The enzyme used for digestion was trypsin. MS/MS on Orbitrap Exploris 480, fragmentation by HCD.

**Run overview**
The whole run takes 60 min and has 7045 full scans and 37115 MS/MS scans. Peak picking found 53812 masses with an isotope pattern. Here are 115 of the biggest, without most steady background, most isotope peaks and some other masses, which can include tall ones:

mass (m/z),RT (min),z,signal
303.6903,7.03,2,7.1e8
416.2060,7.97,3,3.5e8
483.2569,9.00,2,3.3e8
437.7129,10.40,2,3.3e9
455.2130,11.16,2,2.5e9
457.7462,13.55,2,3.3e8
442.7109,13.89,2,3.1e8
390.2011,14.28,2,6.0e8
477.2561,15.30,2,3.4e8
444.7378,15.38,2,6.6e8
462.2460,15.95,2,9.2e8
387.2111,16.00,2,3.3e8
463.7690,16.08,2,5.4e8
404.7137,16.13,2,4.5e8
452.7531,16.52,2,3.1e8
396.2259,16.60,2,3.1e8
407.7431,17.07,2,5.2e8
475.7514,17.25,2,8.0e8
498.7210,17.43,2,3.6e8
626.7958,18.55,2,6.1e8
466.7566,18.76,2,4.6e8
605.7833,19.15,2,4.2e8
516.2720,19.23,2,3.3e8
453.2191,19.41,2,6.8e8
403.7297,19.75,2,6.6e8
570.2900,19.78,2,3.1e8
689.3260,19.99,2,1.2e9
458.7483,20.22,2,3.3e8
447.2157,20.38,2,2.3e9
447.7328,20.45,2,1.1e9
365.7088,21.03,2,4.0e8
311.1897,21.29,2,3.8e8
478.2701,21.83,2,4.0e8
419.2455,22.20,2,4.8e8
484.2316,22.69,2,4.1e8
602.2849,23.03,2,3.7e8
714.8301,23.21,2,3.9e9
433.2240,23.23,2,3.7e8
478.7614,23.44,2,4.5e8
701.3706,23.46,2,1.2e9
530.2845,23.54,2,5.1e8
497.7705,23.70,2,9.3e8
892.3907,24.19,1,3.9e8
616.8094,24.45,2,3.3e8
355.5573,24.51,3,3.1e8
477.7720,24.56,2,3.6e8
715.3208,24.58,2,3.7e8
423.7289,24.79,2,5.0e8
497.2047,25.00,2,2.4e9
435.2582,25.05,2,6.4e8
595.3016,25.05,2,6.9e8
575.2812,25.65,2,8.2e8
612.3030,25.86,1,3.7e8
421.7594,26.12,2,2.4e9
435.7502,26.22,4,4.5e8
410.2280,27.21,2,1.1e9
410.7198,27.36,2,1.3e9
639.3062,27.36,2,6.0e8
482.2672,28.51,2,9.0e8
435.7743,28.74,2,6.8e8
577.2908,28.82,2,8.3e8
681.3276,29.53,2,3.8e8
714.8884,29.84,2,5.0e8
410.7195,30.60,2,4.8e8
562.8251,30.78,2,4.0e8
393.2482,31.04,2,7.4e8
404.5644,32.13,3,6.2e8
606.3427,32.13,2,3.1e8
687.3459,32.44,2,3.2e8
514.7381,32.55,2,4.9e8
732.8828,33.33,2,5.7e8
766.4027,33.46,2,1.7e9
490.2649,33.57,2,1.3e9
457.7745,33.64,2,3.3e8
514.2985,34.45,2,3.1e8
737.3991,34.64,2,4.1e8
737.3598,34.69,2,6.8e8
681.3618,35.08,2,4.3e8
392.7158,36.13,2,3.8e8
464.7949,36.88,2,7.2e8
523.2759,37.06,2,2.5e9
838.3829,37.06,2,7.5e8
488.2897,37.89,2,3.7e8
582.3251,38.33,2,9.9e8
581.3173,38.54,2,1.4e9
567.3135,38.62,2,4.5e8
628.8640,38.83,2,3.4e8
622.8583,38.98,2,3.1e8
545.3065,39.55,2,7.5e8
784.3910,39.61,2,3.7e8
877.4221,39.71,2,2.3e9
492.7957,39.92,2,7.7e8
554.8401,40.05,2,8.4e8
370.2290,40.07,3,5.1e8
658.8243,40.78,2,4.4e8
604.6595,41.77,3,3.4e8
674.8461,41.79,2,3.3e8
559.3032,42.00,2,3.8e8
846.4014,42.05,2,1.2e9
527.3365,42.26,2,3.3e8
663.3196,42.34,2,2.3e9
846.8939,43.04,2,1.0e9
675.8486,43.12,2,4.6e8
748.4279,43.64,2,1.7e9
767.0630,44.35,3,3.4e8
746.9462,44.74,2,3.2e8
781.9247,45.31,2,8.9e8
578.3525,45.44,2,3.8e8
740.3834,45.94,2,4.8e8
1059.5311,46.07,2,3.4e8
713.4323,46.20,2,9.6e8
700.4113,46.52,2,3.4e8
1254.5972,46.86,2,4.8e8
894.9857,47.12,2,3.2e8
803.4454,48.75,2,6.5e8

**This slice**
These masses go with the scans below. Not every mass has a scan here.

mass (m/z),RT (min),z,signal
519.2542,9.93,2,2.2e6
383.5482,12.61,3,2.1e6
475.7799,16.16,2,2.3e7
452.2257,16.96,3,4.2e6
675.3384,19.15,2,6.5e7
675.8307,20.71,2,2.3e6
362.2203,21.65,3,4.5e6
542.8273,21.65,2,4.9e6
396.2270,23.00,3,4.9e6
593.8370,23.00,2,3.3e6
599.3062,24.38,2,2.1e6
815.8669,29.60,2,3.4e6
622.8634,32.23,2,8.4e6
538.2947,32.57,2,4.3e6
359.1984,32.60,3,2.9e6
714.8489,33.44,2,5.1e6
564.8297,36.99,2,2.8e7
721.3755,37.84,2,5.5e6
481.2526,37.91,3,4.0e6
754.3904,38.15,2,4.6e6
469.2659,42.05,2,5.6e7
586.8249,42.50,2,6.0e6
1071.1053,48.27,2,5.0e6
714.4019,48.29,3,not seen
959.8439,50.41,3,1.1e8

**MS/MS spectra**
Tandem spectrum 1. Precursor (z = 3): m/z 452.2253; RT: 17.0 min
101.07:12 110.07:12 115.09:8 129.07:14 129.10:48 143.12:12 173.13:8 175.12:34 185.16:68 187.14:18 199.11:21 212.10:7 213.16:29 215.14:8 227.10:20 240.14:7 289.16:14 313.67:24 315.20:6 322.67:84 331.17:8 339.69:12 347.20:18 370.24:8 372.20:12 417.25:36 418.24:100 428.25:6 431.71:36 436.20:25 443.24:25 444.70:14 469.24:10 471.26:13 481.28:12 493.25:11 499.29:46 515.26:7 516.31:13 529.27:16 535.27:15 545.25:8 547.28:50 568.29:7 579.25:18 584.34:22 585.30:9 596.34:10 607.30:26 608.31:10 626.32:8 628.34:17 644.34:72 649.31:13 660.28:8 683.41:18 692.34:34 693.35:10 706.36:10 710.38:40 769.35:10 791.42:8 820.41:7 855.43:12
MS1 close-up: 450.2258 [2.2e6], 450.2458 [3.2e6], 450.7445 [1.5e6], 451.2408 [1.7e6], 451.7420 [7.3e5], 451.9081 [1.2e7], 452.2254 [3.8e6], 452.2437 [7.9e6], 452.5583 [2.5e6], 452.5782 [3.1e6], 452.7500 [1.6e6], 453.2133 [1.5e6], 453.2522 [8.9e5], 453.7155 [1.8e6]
Peak labels: y1 (175.12) | y2 (289.16) | y3 (436.20) | y4 (535.27) | y5 (649.31) | y7^2 (431.71) | b5 (493.25) | b6 (607.30) | b7 (706.36) | b8 (820.41) | y3-CH4SO (372.20) | y4-CH4SO (471.26) | imm Q (101.07) | imm H (110.07)
Top hit: GGQHLNVNVM[Oxidation]NR
Assignment confidence: 99%

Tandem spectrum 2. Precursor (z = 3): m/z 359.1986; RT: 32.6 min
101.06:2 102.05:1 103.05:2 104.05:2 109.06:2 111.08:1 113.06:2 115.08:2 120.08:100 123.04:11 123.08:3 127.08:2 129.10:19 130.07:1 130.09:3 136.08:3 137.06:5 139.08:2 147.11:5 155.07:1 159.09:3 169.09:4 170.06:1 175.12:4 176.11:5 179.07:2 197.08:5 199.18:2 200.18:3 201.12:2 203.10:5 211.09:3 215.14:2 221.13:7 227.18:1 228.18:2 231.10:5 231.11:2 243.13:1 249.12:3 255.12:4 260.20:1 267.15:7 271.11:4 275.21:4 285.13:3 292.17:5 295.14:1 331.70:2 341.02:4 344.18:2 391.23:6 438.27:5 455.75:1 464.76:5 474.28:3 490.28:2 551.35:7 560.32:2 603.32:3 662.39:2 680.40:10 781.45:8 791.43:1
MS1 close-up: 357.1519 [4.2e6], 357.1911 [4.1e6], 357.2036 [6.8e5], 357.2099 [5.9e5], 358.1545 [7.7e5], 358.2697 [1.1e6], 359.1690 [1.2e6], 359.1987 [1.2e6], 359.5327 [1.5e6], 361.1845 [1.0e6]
Peak labels: y1 (147.11) | y2 (275.21) | y3 (438.27) | y4 (551.35) | y5 (680.40) | y6 (781.45) | y6^2 (391.23) | y7^2 (464.76) | b2 (295.14) | y1-H2O (129.10) | y1-NH3 (130.09) | y5-H2O (662.39) | y5-H2O^2 (331.70) | y7-H2O^2 (455.75) | a2 (267.15) | int. TE-CO (203.10) | int. EL-CO (215.14) | int. FT-CO (221.13) | int. TE (231.10) | int. FT-H2O (231.11) | int. EL (243.13) | int. FT (249.12) | int. YK (292.17) | int. TEL (344.18) | imm E (102.05) | imm F (120.08) | imm Y (136.08)
Top hit: FFTELYKK
Assignment confidence: 99%

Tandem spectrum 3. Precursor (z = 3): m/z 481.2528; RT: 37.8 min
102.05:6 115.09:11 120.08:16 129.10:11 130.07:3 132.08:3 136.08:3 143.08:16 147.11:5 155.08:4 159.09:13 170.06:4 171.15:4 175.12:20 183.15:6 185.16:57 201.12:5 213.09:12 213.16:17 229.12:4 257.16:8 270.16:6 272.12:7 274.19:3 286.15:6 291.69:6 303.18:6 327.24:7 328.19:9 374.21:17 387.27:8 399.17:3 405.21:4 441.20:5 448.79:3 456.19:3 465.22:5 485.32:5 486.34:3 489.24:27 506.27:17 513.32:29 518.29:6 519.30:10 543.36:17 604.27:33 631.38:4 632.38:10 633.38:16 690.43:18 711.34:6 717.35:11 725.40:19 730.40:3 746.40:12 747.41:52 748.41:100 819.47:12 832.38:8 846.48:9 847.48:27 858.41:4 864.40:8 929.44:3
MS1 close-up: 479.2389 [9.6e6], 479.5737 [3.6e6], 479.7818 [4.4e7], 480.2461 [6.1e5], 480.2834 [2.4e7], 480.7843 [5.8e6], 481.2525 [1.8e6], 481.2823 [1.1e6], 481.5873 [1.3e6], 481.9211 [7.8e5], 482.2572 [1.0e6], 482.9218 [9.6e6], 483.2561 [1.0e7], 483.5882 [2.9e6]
Peak labels: y1 (175.12) | y2 (303.18) | y3 (374.21) | y4 (489.24) | y5 (604.27) | y6 (717.35) | y7 (832.38) | y8 (929.44) | y8^2 (465.22) | b3 (327.24) | b4 (513.32) | b4^2 (257.16) | b6 (725.40) | y2-NH3 (286.15) | a4 (485.32) | int. WPD (399.17) | int. PDLD (441.20) | imm W (159.09)
Top hit: KVVWPDLDDAQR
Assignment confidence: 99%

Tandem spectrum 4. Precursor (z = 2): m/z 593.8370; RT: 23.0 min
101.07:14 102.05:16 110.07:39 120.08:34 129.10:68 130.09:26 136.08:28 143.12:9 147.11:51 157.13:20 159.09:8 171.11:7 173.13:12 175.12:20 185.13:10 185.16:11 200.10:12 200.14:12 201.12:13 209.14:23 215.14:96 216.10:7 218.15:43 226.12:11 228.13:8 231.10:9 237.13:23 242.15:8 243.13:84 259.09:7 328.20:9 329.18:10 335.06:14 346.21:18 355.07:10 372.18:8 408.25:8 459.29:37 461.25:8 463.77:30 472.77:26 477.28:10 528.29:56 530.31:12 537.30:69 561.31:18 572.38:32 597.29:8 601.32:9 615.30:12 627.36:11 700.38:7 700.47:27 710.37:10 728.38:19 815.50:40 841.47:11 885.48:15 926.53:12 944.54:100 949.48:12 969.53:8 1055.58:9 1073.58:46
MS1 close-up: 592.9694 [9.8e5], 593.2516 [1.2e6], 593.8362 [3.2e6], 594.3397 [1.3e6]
Peak labels: y1 (147.11) | y2 (218.15) | y3 (346.21) | y4 (459.29) | y5 (572.38) | y6 (700.47) | y7 (815.50) | y7^2 (408.25) | y8 (944.54) | y8^2 (472.77) | y9 (1073.58) | y9^2 (537.30) | b2 (243.13) | b3 (372.18) | b5 (615.30) | b6 (728.38) | b7 (841.47) | b8 (969.53) | y1-H2O (129.10) | y1-NH3 (130.09) | y2-H2O (200.14) | y2-NH3 (201.12) | y3-H2O (328.20) | y3-NH3 (329.18) | y8-H2O (926.53) | y8-H2O^2 (463.77) | y9-H2O (1055.58) | y9-H2O^2 (528.29) | b5-H2O (597.29) | b6-H2O (710.37) | a2 (215.14) | int. QA (200.10) | int. EE-CO (231.10) | int. LQ (242.15) | int. EE (259.09) | imm Q (101.07) | imm E (102.05)
Top hit: IEEDKILQAK
Assignment confidence: 99%

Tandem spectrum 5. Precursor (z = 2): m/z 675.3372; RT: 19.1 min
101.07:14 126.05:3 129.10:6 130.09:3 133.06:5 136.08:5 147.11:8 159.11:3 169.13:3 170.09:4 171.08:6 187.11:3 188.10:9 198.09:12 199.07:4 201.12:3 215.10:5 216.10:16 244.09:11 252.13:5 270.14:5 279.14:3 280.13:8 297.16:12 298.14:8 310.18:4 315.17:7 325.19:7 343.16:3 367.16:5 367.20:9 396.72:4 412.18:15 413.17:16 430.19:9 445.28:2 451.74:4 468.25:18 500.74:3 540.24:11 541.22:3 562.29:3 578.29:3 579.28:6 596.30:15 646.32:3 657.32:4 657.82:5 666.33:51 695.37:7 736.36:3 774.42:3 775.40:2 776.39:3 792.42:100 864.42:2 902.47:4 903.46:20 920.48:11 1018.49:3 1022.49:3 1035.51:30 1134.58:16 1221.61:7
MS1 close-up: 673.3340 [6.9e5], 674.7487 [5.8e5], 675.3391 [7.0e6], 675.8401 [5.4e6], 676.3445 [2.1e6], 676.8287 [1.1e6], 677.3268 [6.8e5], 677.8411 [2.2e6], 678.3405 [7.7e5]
Peak labels: y1 (147.11) | y2 (310.18) | y3 (367.20) | y4 (468.25) | y5 (596.30) | y6 (695.37) | y7 (792.42) | y7^2 (396.72) | y8 (920.48) | y9 (1035.51) | y10 (1134.58) | y11 (1221.61) | b2 (216.10) | b3 (315.17) | b4 (430.19) | y1-H2O (129.10) | y1-NH3 (130.09) | y5-H2O (578.29) | y5-NH3 (579.28) | y7-H2O (774.42) | y7-NH3 (775.40) | y8-H2O (902.47) | y8-NH3 (903.46) | y8-H2O^2 (451.74) | y9-NH3 (1018.49) | b2-H2O (198.09) | b2-NH3 (199.07) | b3-H2O (297.16) | b3-NH3 (298.14) | b4-H2O (412.18) | b4-NH3 (413.17) | b5-H2O (540.24) | b5-NH3 (541.22) | b7-H2O (736.36) | b8-H2O (864.42) | b10-H2O (1022.49) | a1 (101.07) | a2 (188.10) | precursor-H2O^2 (666.33) | int. SV-CO (159.11) | int. SV (187.11) | int. VD (215.10) | int. DQ (244.09) | int. QPV (325.19) | int. VDQ (343.16) | int. PVQTGY (646.32) | imm Y (136.08)
Top hit: QSVDQPVQTGYK
Assignment confidence: 99%

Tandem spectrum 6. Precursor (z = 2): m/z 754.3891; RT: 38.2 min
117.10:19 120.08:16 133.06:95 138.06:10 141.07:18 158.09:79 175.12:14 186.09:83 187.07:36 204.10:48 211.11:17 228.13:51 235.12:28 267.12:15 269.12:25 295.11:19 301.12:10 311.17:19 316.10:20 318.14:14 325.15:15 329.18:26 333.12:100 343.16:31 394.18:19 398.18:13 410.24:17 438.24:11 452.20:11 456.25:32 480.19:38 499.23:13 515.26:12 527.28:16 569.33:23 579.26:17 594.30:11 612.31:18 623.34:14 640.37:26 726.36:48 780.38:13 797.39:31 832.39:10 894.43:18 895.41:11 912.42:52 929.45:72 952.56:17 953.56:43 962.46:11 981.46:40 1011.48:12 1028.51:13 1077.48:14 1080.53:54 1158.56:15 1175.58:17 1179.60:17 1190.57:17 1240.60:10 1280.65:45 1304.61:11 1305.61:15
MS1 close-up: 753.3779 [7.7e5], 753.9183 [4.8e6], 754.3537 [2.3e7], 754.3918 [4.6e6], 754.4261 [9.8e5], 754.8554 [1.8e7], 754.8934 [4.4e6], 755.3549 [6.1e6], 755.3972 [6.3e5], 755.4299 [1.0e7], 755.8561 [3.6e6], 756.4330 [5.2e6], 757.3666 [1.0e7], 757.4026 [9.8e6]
Peak labels: y1 (175.12) | y6 (780.38) | y7 (894.43) | y8 (981.46) | y9 (1080.53) | y10 (1179.60) | y11 (1280.65) | b2 (228.13) | b3 (329.18) | y1-NH3 (158.09) | b2-NH3 (211.11) | b3-H2O (311.17) | b4-H2O (410.24) | imm F (120.08)
Top hit: VQTVVSNSFELER
Assignment confidence: 99%

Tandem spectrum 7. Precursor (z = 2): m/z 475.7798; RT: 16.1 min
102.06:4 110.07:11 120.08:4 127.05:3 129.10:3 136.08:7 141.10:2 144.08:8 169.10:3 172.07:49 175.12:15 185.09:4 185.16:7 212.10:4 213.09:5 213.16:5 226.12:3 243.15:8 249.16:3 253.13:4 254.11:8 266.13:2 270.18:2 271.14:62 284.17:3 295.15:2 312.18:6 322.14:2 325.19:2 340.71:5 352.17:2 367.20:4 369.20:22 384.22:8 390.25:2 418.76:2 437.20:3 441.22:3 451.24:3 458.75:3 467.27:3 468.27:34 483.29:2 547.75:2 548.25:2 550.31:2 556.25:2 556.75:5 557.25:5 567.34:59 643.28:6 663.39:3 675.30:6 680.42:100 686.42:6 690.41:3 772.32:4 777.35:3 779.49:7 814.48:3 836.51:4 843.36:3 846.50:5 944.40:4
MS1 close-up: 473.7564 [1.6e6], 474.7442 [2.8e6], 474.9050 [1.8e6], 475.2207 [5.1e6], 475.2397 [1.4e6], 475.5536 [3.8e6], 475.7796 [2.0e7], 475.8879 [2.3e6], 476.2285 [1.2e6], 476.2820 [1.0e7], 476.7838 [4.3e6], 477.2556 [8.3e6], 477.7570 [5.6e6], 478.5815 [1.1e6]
Peak labels: y1 (175.12) | y2 (312.18) | y3 (369.20) | y4 (468.27) | y5 (567.34) | y5^2 (284.17) | y6 (680.42) | y6^2 (340.71) | y7 (779.49) | y7^2 (390.25) | y8 (836.51) | y8^2 (418.76) | b2 (172.07) | b3 (271.14) | b4 (384.22) | b5 (483.29) | y2-NH3 (295.15) | y3-NH3 (352.17) | y4-NH3 (451.24) | y5-NH3 (550.31) | y6-NH3 (663.39) | b3-H2O (253.13) | b3-NH3 (254.11) | b4-NH3 (367.20) | a2 (144.08) | a3 (243.15) | precursor-NH3^2 (467.27) | int. VI-CO (185.16) | int. VI (213.16) | int. GVI (270.18) | imm H (110.07)
Top hit: NGVIVVGHR
Assignment confidence: 99%

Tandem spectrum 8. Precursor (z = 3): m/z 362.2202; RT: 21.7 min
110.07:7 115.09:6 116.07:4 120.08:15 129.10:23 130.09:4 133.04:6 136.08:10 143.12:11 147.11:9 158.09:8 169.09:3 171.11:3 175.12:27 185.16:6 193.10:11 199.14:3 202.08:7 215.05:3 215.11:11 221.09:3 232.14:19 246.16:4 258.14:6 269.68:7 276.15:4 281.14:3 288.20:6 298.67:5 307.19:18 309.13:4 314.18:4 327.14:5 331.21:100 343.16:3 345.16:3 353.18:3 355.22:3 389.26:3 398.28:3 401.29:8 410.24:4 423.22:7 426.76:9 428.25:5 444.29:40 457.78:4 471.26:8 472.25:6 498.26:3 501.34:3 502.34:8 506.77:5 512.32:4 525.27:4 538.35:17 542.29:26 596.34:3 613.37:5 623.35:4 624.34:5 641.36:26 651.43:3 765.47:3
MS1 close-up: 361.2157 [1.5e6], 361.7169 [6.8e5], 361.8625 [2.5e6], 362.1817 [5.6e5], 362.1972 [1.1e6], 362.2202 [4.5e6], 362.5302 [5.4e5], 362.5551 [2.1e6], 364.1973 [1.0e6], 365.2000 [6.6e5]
Peak labels: y1 (175.12) | y2 (232.14) | y3 (331.21) | y4 (444.29) | y8^2 (457.78) | b2 (171.11) | b4 (428.25) | b5 (542.29) | b6 (641.36) | y1-NH3 (158.09) | y2-NH3 (215.11) | y3-NH3 (314.18) | b4-H2O (410.24) | b5-NH3 (525.27) | b6-H2O (623.35) | b6-NH3 (624.34) | a2 (143.12) | a6 (613.37) | int. KE (258.14) | int. ENV (343.16) | int. KENV (471.26)
Top hit: GLKENVIVGR
Assignment confidence: 99%
Probable second peptide in the scan: AC[Carbamidomethyl]SNIHILR, charge 3, m/z 361.86; its peaks: y2 (288.20) | y3 (401.29) | y4 (538.35) | y5 (651.43) | y6 (765.47)

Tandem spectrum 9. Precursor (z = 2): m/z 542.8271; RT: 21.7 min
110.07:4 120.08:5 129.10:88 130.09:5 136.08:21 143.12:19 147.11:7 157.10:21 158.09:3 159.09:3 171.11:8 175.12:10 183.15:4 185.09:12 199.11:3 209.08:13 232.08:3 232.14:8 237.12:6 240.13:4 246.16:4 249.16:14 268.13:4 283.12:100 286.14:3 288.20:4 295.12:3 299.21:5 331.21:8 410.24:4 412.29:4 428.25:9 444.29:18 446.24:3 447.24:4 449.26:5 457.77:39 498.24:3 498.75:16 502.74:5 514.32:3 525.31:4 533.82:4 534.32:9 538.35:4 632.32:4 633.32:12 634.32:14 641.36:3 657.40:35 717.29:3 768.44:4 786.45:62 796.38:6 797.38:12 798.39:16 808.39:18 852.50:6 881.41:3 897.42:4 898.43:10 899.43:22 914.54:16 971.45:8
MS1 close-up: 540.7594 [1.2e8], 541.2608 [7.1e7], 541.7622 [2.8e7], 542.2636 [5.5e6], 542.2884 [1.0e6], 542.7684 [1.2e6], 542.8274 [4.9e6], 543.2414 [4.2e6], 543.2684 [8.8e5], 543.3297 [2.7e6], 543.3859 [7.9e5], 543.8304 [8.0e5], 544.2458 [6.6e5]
Same neutral mass as scan 8, in a different charge state and at about the same time. Shared peaks include scan 8's b2, b4, b6, y1, y2, y3, y4 and y8^2.
Peak labels: y1 (175.12) | y2 (232.14) | y3 (331.21) | y4 (444.29) | y6 (657.40) | y7 (786.45) | y8 (914.54) | y8^2 (457.77) | y9^2 (514.32) | b2 (171.11) | b3 (299.21) | b4 (428.25) | b6 (641.36) | y1-NH3 (158.09) | y7-H2O (768.44) | y8-NH3^2 (449.26) | b4-H2O (410.24) | a2 (143.12) | precursor-H2O^2 (533.82) | precursor-NH3^2 (534.32)
Top hit: GLKENVIVGR
Assignment confidence: 99%

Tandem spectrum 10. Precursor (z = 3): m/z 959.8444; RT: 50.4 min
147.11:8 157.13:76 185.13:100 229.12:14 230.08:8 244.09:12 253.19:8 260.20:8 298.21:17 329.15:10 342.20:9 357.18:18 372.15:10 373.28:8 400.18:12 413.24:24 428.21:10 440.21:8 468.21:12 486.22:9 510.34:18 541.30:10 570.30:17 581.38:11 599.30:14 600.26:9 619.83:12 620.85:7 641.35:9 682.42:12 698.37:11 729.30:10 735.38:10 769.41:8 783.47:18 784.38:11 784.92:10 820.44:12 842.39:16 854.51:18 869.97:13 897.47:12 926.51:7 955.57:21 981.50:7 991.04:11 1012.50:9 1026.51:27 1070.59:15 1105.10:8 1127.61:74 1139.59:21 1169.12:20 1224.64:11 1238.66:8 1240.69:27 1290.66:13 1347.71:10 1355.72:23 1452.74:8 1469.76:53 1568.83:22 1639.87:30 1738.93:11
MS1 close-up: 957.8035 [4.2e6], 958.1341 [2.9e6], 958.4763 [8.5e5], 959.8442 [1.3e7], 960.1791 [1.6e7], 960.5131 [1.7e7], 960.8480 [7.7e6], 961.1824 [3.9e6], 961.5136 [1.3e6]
Peak labels: y1 (147.11) | y2 (260.20) | y3 (373.28) | y4 (510.34) | y5 (581.38) | y6 (682.42) | y7 (783.47) | y8 (854.51) | y9 (955.57) | y10 (1070.59) | y11 (1127.61) | y12 (1240.69) | y12^2 (620.85) | y13 (1355.72) | y14 (1469.76) | y14^2 (735.38) | y15 (1568.83) | y15^2 (784.92) | y16 (1639.87) | y16^2 (820.44) | y17 (1738.93) | y17^2 (869.97) | y18^2 (926.51) | y19^2 (991.04) | y21^2 (1105.10) | y23^2 (1169.12) | y25^2 (1290.66) | b2 (185.13) | b3 (298.21) | b4 (413.24) | b5 (541.30) | b8 (784.38) | b9 (897.47) | b10 (1026.51) | b11 (1139.59) | b12 (1238.66) | y14-NH3 (1452.74) | y24-NH3^2 (1224.64) | a2 (157.13) | int. LD (229.12) | int. ND (230.08) | int. DQ (244.09) | int. VND (329.15) | int. LLD (342.20) | int. LDQ (357.18) | int. DQGA (372.15) | int. AVND (400.18)
Top hit: ALLDQGADIEIVAVNDLGDTATTAHLLK
Assignment confidence: 99%

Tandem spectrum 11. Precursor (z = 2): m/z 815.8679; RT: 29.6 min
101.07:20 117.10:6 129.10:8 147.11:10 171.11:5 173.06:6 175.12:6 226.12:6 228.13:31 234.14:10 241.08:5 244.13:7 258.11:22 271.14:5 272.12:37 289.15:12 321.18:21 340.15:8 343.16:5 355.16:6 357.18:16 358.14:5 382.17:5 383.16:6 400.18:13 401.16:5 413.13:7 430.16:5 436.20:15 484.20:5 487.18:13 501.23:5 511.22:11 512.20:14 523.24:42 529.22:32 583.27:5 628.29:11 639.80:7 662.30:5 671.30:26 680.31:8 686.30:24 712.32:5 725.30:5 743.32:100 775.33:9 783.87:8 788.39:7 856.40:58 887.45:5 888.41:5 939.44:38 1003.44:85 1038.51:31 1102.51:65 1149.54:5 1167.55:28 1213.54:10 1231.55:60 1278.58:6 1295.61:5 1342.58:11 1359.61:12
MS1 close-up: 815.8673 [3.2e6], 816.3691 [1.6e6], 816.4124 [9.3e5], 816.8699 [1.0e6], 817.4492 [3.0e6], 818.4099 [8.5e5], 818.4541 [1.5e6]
Peak labels: y1 (147.11) | y2 (234.14) | y3 (321.18) | y4 (436.20) | y5 (523.24) | y6 (686.30) | y7 (743.32) | y8 (856.40) | y9 (1003.44) | y10 (1102.51) | y11 (1231.55) | y12 (1359.61) | y12^2 (680.31) | b2 (173.06) | b3 (272.12) | b4 (400.18) | b5 (529.22) | b6 (628.29) | b7 (775.33) | b8 (888.41) | y1-H2O (129.10) | y7-H2O (725.30) | y9-CH4SO (939.44) | y10-CH4SO (1038.51) | y11-CH4SO (1167.55) | y11-H2O (1213.54) | y12-CH4SO (1295.61) | y12-NH3 (1342.58) | y12-H2O^2 (671.30) | b4-H2O (382.17) | b4-NH3 (383.16) | b5-H2O (511.22) | b5-NH3 (512.20) | a3 (244.13) | a5 (501.23) | precursor-CH4SO^2 (783.87) | int. LG (171.11) | int. VQ (228.13) | int. QE (258.11) | int. DVQ (343.16) | int. VQE (357.18) | imm Q (101.07)
Top hit: GDVQEVM[Oxidation]LGYSDSSK
Assignment confidence: 99%

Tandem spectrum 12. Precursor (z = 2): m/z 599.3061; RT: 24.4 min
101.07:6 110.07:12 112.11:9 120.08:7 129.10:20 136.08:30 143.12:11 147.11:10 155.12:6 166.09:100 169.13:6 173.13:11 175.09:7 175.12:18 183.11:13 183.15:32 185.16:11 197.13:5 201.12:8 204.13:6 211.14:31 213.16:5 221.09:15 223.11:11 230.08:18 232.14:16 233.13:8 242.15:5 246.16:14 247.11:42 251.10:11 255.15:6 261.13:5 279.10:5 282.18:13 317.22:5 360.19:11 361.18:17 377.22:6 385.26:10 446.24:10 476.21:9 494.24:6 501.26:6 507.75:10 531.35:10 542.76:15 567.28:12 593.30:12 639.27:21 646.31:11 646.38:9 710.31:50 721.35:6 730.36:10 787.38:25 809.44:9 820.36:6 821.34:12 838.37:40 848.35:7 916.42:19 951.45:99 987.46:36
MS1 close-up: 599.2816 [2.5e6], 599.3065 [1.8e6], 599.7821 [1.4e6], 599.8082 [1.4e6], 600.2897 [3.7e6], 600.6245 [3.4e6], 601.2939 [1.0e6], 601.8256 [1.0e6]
Peak labels: y1 (175.12) | y2 (246.16) | y4 (446.24) | y5 (593.30) | y6 (730.36) | y7 (787.38) | y8 (916.42) | y9 (987.46) | y9^2 (494.24) | b2 (211.14) | b3 (282.18) | a1 (112.11) | a2 (183.15) | imm H (110.07) | imm F (120.08)
Top hit: [Delta:H(2)C(2)]-LAAEGHFAEAR
Assignment confidence: 25%

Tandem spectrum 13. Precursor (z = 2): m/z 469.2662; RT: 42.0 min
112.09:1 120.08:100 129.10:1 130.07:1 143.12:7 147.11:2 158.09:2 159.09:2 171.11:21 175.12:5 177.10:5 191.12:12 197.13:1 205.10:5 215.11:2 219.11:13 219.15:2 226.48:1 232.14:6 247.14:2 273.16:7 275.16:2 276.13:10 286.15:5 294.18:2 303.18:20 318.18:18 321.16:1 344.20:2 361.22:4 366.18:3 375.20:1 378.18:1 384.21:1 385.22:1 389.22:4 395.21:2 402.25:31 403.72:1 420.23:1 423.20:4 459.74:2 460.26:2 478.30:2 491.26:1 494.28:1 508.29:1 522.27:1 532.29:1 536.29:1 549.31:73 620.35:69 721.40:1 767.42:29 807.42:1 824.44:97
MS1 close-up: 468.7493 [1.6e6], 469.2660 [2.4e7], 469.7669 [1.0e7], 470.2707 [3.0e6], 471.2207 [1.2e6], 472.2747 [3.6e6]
Peak labels: y1 (175.12) | y2 (232.14) | y3 (303.18) | y4 (402.25) | y5 (549.31) | y5^2 (275.16) | y6 (620.35) | y7 (767.42) | y7^2 (384.21) | y8 (824.44) | b2 (171.11) | b3 (318.18) | b4 (389.22) | b5 (536.29) | y1-NH3 (158.09) | y2-NH3 (215.11) | y3-NH3 (286.15) | y4-NH3 (385.22) | y5-NH3 (532.29) | y8-NH3 (807.42) | a2 (143.12) | a4 (361.22) | a5 (508.29) | precursor-H2O^2 (460.26) | int. GF-CO (177.10) | int. FA-CO (191.12) | int. GF (205.10) | int. FA (219.11) | int. FV-CO (219.15) | int. FV (247.14) | int. GFA (276.13) | int. FAF (366.18) | int. FVAG (375.20) | int. GFAF (423.20) | imm R-NH3 (112.09) | imm F (120.08)
Top hit: IGFAFVAGR
Assignment confidence: 99%

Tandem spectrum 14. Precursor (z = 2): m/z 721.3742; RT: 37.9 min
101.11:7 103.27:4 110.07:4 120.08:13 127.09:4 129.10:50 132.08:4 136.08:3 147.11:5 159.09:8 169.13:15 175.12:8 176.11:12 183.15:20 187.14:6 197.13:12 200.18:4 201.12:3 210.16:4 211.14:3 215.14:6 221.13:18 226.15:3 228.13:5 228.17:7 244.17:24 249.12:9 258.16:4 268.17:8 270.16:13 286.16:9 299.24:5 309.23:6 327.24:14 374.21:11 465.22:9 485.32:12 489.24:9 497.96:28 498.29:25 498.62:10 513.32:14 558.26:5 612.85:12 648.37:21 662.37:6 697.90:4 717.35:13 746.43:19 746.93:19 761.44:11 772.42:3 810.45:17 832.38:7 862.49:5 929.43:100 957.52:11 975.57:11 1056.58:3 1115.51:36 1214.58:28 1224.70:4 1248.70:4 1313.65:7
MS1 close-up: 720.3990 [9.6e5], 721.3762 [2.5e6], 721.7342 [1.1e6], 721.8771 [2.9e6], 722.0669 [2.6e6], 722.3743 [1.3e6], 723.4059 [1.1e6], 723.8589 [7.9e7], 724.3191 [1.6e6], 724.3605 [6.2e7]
The same neutral mass as scan 3, at another charge and at about the same time. Recurring here: that scan's b4, y1, y3, y4, y6, y7, y8 and y8^2.
Peak labels: y1 (175.12) | y3 (374.21) | y4 (489.24) | y6 (717.35) | y7 (832.38) | y8 (929.43) | y8^2 (465.22) | y9 (1115.51) | y9^2 (558.26) | y10 (1214.58) | y11 (1313.65) | b2 (228.17) | b3 (327.24) | b4 (513.32) | b2-H2O (210.16) | b2-NH3 (211.14) | b3-H2O (309.23) | a1 (101.11) | a2 (200.18) | a3 (299.24) | a4 (485.32) | imm W (159.09)
Top hit: KVVWPDLDDAQR
Assignment confidence: 99%

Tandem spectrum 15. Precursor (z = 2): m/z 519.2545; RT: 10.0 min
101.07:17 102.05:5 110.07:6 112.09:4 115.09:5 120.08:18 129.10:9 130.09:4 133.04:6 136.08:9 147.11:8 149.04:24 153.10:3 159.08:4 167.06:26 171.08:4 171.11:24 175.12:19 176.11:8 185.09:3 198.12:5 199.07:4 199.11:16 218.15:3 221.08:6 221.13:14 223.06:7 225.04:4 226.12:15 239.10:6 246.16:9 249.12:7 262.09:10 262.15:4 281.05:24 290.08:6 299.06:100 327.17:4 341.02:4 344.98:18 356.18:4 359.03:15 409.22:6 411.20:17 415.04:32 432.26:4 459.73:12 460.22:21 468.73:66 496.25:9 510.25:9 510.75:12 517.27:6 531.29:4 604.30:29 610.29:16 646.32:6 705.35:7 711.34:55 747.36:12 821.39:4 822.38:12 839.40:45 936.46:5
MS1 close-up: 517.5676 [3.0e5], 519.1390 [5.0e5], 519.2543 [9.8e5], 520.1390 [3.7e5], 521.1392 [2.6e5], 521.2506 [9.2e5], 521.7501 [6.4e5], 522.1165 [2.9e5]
Peak labels: y1 (175.12) | y2 (246.16) | y3 (409.22) | y4 (496.25) | y5 (610.29) | y6 (711.34) | y6^2 (356.18) | y7 (839.40) | y8 (936.46) | y8^2 (468.73) | b2 (199.11) | b3 (327.17) | y7-H2O (821.39) | y7-NH3 (822.38) | y7-H2O^2 (411.20) | y8-H2O^2 (459.73) | y8-NH3^2 (460.22) | a2 (171.11) | precursor-H2O^2 (510.25) | precursor-NH3^2 (510.75) | int. PQ-CO (198.12) | int. PQ (226.12) | imm Q (101.07) | imm R-NH3 (112.09) | imm Y (136.08)
Top hit: TPQTNSYAR
Assignment confidence: 99%

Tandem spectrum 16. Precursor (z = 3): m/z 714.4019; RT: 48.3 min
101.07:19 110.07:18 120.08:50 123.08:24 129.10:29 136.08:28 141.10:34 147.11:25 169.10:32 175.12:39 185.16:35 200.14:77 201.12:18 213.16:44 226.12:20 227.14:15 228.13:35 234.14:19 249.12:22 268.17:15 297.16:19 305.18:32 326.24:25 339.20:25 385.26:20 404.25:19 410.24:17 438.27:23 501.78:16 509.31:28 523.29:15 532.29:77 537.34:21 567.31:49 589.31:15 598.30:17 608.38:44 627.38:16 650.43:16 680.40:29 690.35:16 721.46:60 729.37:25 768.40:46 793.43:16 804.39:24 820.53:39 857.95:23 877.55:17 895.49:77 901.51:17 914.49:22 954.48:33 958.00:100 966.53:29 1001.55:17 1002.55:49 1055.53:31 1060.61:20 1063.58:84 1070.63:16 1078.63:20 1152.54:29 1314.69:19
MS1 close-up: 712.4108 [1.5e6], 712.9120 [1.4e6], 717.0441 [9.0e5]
Peak labels: y1 (147.11) | y2 (234.14) | y3 (305.18) | y4 (404.25) | y5 (567.31) | y6 (680.40) | y8 (895.49) | y9 (966.53) | y10 (1063.58) | y10^2 (532.29) | b2 (169.10) | b3 (226.12) | b4 (339.20) | b5 (410.24) | b6 (509.31) | b7 (608.38) | b8 (721.46) | b9 (820.53) | b10 (877.55) | b12 (1078.63) | y1-H2O (129.10) | y10-H2O^2 (523.29) | b12-H2O (1060.61) | a2 (141.10) | int. VL-CO (185.16) | int. VL (213.16) | int. PGL (268.17) | int. PGLAV (438.27) | int. PGLAVV (537.34) | imm Q (101.07) | imm Y (136.08)
Top hit: APGLAVVLVGSNPASQIYVASK
Assignment confidence: 99%

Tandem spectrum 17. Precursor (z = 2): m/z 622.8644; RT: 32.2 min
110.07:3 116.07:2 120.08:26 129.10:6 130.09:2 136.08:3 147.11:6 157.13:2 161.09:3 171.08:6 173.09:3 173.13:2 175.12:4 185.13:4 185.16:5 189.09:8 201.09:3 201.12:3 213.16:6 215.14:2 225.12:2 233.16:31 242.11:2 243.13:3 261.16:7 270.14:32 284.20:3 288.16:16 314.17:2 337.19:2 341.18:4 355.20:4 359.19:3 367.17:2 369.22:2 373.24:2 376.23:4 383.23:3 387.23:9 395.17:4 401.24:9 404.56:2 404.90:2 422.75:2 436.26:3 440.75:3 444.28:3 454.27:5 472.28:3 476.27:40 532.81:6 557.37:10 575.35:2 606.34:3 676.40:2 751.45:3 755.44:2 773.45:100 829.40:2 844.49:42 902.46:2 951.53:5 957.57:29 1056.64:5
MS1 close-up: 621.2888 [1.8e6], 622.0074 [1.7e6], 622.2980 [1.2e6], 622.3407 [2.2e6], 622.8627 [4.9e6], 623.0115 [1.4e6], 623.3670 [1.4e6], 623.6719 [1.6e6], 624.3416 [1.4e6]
Peak labels: y1 (175.12) | y5 (575.35) | y6 (676.40) | y7 (773.45) | y7^2 (387.23) | y8 (844.49) | y8^2 (422.75) | y9 (957.57) | y10 (1056.64) | b2 (189.09) | b3 (288.16) | b4 (401.24) | b5 (472.28) | y7-H2O (755.44) | b2-H2O (171.08) | b3-H2O (270.14) | b4-H2O (383.23) | b5-H2O (454.27) | a2 (161.09) | a4 (373.24) | a5 (444.28) | int. LA-CO (157.13) | int. TV-CO (173.13) | int. LA (185.13) | int. VL-CO (185.16) | int. TV (201.12) | int. VL (213.16) | int. VLA (284.20)
Top hit: STVLAPTTVVTR
Assignment confidence: 99%

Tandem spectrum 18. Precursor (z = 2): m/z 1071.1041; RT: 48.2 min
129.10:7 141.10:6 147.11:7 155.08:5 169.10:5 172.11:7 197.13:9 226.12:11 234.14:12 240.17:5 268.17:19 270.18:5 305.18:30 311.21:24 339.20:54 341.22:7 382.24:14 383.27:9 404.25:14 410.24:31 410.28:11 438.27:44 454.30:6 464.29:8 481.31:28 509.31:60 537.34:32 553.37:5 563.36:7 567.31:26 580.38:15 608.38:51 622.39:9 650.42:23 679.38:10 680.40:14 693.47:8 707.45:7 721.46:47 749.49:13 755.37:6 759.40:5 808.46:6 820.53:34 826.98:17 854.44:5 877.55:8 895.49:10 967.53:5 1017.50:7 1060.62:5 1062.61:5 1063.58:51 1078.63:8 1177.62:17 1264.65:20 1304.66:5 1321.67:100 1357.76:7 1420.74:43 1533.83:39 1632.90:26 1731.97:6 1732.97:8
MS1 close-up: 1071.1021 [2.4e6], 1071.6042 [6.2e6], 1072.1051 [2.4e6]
Same neutral mass as scan 16, at another charge and at about the same time. Shared peaks include that scan's y1, y2, y3, y4, y5, y6, y8 and y10.
Peak labels: y1 (147.11) | y2 (234.14) | y3 (305.18) | y4 (404.25) | y5 (567.31) | y6 (680.40) | y7 (808.46) | y8 (895.49) | y10 (1063.58) | y11 (1177.62) | y12 (1264.65) | y13 (1321.67) | y14 (1420.74) | y15 (1533.83) | y16 (1632.90) | y17 (1731.97) | b2 (169.10) | b3 (226.12) | b4 (339.20) | b5 (410.24) | b6 (509.31) | b7 (608.38) | b8 (721.46) | b9 (820.53) | b10 (877.55) | b12 (1078.63) | y1-H2O (129.10) | y13-NH3 (1304.66) | b12-H2O (1060.62) | a2 (141.10) | a4 (311.21) | a5 (382.24) | a6 (481.31) | a7 (580.38) | a8 (693.47) | int. PG (155.08) | int. PGL (268.17) | int. AVV (270.18) | int. GLAV (341.22) | int. LAVV (383.27) | int. PGLAV (438.27) | int. PGLAVV (537.34) | y17 13C (1732.97)
Top hit: APGLAVVLVGSNPASQIYVASK
Assignment confidence: 99%

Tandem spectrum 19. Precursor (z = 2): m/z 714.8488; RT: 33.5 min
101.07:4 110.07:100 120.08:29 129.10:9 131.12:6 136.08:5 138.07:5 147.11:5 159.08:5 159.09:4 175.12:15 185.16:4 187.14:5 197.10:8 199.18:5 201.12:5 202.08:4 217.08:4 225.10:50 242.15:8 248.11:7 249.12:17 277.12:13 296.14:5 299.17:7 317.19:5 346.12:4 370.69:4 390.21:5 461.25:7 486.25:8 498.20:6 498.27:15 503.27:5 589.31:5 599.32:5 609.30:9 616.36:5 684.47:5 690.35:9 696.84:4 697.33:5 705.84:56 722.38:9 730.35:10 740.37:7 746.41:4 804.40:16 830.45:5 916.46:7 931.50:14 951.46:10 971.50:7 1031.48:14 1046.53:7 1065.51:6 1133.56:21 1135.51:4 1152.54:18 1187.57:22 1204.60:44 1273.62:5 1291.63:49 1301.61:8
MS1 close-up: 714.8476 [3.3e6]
Peak labels: y1 (175.12) | y3 (317.19) | y4 (503.27) | y5 (616.36) | y7 (830.45) | y8 (931.50) | y9 (1046.53) | y10 (1133.56) | y11 (1204.60) | y12 (1291.63) | b2 (225.10) | b3 (296.14) | b5 (498.20) | y4-NH3 (486.25) | y11-NH3 (1187.57) | y12-H2O (1273.62) | a2 (197.10) | precursor-H2O^2 (705.84) | int. SA (159.08) | int. DT (217.08) | imm H (110.07) | imm W (159.09)
Top hit: HSASDTDVLWAAR
Assignment confidence: 99%

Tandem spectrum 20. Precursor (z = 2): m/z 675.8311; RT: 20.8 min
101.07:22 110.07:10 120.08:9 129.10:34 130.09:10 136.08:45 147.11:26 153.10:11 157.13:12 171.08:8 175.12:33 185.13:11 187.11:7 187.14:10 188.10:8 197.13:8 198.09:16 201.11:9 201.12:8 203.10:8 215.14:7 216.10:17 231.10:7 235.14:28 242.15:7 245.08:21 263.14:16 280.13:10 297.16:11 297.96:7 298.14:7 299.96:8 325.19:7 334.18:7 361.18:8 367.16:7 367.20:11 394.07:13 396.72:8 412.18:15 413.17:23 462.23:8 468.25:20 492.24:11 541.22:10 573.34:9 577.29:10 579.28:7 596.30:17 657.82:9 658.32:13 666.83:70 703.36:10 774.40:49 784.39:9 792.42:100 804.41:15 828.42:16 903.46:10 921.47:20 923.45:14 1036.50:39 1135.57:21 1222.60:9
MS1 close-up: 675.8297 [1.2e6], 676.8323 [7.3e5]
Against scan 5, this peptide measures about 0.99 Da heavier. Shared peaks include that scan's b2, y1, y3, y4, y5, y7 and y7^2. Shifted by that mass: scan 5's y8 to 921.47, y9 to 1036.50, y10 to 1135.57, y11 to 1222.60.
Peak labels: y1 (147.11) | y3 (367.20) | y4 (468.25) | y5 (596.30) | y7 (792.42) | y7^2 (396.72) | y8 (921.47) | y9 (1036.50) | y10 (1135.57) | y11 (1222.60) | b2 (216.10) | y1-H2O (129.10) | y1-NH3 (130.09) | y5-NH3 (579.28) | y8-H2O (903.46) | b2-H2O (198.09) | b3-H2O (297.16) | b3-NH3 (298.14) | b4-H2O (412.18) | b4-NH3 (413.17) | b5-H2O (541.22) | a1 (101.07) | a2 (188.10) | precursor-H2O^2 (666.83) | int. SV (187.11) | int. PV (197.13) | int. DQ[Deamidated] (245.08) | int. PVQ (325.19) | imm Y (136.08)
Top hit: QSVDQ[Deamidated]PVQTGYK
Assignment confidence: 99%

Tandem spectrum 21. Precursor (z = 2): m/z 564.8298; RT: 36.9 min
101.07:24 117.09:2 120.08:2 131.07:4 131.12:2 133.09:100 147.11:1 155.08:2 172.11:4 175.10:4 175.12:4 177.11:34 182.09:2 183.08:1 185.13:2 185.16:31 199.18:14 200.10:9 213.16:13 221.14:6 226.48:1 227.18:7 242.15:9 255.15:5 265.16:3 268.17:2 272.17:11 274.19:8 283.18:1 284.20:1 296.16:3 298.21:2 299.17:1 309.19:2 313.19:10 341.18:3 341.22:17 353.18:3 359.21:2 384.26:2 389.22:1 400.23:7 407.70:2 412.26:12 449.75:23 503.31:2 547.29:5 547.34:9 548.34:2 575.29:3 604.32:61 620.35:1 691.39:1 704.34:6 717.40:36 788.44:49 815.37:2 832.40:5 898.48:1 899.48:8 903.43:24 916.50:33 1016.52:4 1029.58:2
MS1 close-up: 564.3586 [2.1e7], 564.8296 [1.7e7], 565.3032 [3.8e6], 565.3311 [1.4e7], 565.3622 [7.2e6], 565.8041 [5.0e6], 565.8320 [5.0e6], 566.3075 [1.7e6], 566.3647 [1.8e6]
Peak labels: y1 (175.12) | y2 (272.17) | y3 (400.23) | y4 (547.29) | y5 (604.32) | y6 (717.40) | y6^2 (359.21) | y7 (788.44) | y8 (916.50) | y9 (1029.58) | b2 (213.16) | b3 (341.22) | b4 (412.26) | y2-NH3 (255.15) | y8-NH3 (899.48) | a2 (185.16) | a4 (384.26) | int. QA-CO (172.11) | int. AI (185.13) | int. QA (200.10) | int. LQ (242.15) | int. LQA (313.19) | int. AIGF (389.22) | imm Q (101.07) | imm F (120.08)
Top hit: VLQAIGFQPR
Assignment confidence: 99%

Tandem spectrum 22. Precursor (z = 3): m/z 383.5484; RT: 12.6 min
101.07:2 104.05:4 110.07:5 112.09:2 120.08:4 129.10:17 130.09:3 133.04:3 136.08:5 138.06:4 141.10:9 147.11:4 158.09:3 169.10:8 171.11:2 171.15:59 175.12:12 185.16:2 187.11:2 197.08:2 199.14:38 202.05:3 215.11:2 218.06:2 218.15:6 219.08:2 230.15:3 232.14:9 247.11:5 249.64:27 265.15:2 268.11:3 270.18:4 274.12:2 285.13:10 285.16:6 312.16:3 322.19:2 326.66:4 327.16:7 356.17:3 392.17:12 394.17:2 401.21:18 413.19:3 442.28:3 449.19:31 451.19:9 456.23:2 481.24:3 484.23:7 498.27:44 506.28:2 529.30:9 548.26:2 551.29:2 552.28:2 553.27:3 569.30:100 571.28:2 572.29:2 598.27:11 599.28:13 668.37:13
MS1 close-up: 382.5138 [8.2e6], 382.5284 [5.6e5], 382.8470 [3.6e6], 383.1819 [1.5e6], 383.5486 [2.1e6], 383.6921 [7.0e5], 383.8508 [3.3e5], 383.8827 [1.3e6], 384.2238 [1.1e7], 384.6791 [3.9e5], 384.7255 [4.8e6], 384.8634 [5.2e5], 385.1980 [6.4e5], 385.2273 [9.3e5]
Peak labels: y1 (147.11) | y2 (218.15) | y5 (529.30) | y5^2 (265.15) | y1-H2O (129.10) | y1-NH3 (130.09) | b2-H2O (274.12) | a1 (101.07) | imm Y (136.08)
Top hit: QYVTKPVDAK
Assignment confidence: 35%

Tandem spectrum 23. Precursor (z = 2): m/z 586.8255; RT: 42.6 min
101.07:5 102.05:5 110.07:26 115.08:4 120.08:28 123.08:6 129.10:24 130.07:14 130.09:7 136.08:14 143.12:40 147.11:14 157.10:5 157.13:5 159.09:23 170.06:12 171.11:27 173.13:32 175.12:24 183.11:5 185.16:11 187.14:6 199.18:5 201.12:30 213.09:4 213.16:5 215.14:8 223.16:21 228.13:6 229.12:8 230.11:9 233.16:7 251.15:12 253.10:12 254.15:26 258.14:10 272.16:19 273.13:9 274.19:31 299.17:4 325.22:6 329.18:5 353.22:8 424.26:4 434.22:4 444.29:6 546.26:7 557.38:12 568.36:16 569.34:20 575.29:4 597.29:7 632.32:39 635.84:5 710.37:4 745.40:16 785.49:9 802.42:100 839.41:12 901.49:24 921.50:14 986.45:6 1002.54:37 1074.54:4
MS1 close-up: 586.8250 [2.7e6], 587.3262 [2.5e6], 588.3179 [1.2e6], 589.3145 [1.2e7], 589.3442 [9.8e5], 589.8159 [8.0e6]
Peak labels: y1 (175.12) | y2 (274.19) | y4 (575.29) | y5 (632.32) | y6 (745.40) | y7 (802.42) | y8 (901.49) | y9 (1002.54) | b2 (171.11) | b3 (272.16) | b3-H2O (254.15) | b4-H2O (353.22) | a2 (143.12) | int. VG-CO (129.10) | int. VG (157.10) | int. VT-CO (173.13) | int. VT-H2O (183.11) | int. VT (201.12) | int. GLG (228.13) | int. TVG (258.14) | imm W (159.09)
Top hit: AVTVGLGWDVR
Assignment confidence: 99%

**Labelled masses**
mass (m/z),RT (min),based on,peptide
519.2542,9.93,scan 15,TPQTNSYAR
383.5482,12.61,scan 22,QYVTKPVDAK (only a guess)
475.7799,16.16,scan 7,NGVIVVGHR
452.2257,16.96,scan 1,GGQHLNVNVM[Oxidation]NR
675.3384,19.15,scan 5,QSVDQPVQTGYK
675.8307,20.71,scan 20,QSVDQ[Deamidated]PVQTGYK
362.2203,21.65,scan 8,GLKENVIVGR
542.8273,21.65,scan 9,GLKENVIVGR
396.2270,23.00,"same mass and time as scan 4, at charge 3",IEEDKILQAK
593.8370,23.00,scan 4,IEEDKILQAK
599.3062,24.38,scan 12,[Delta:H(2)C(2)]-LAAEGHFAEAR (only a guess)
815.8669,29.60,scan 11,GDVQEVM[Oxidation]LGYSDSSK
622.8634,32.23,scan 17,STVLAPTTVVTR
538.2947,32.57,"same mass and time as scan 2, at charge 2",FFTELYKK
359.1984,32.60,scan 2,FFTELYKK
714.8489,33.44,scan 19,HSASDTDVLWAAR
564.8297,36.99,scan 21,VLQAIGFQPR
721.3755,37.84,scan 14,KVVWPDLDDAQR
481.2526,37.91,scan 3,KVVWPDLDDAQR
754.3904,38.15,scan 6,VQTVVSNSFELER
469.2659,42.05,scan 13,IGFAFVAGR
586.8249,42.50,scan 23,AVTVGLGWDVR
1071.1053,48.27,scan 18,APGLAVVLVGSNPASQIYVASK
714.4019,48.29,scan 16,APGLAVVLVGSNPASQIYVASK
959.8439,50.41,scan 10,ALLDQGADIEIVAVNDLGDTATTAHLLK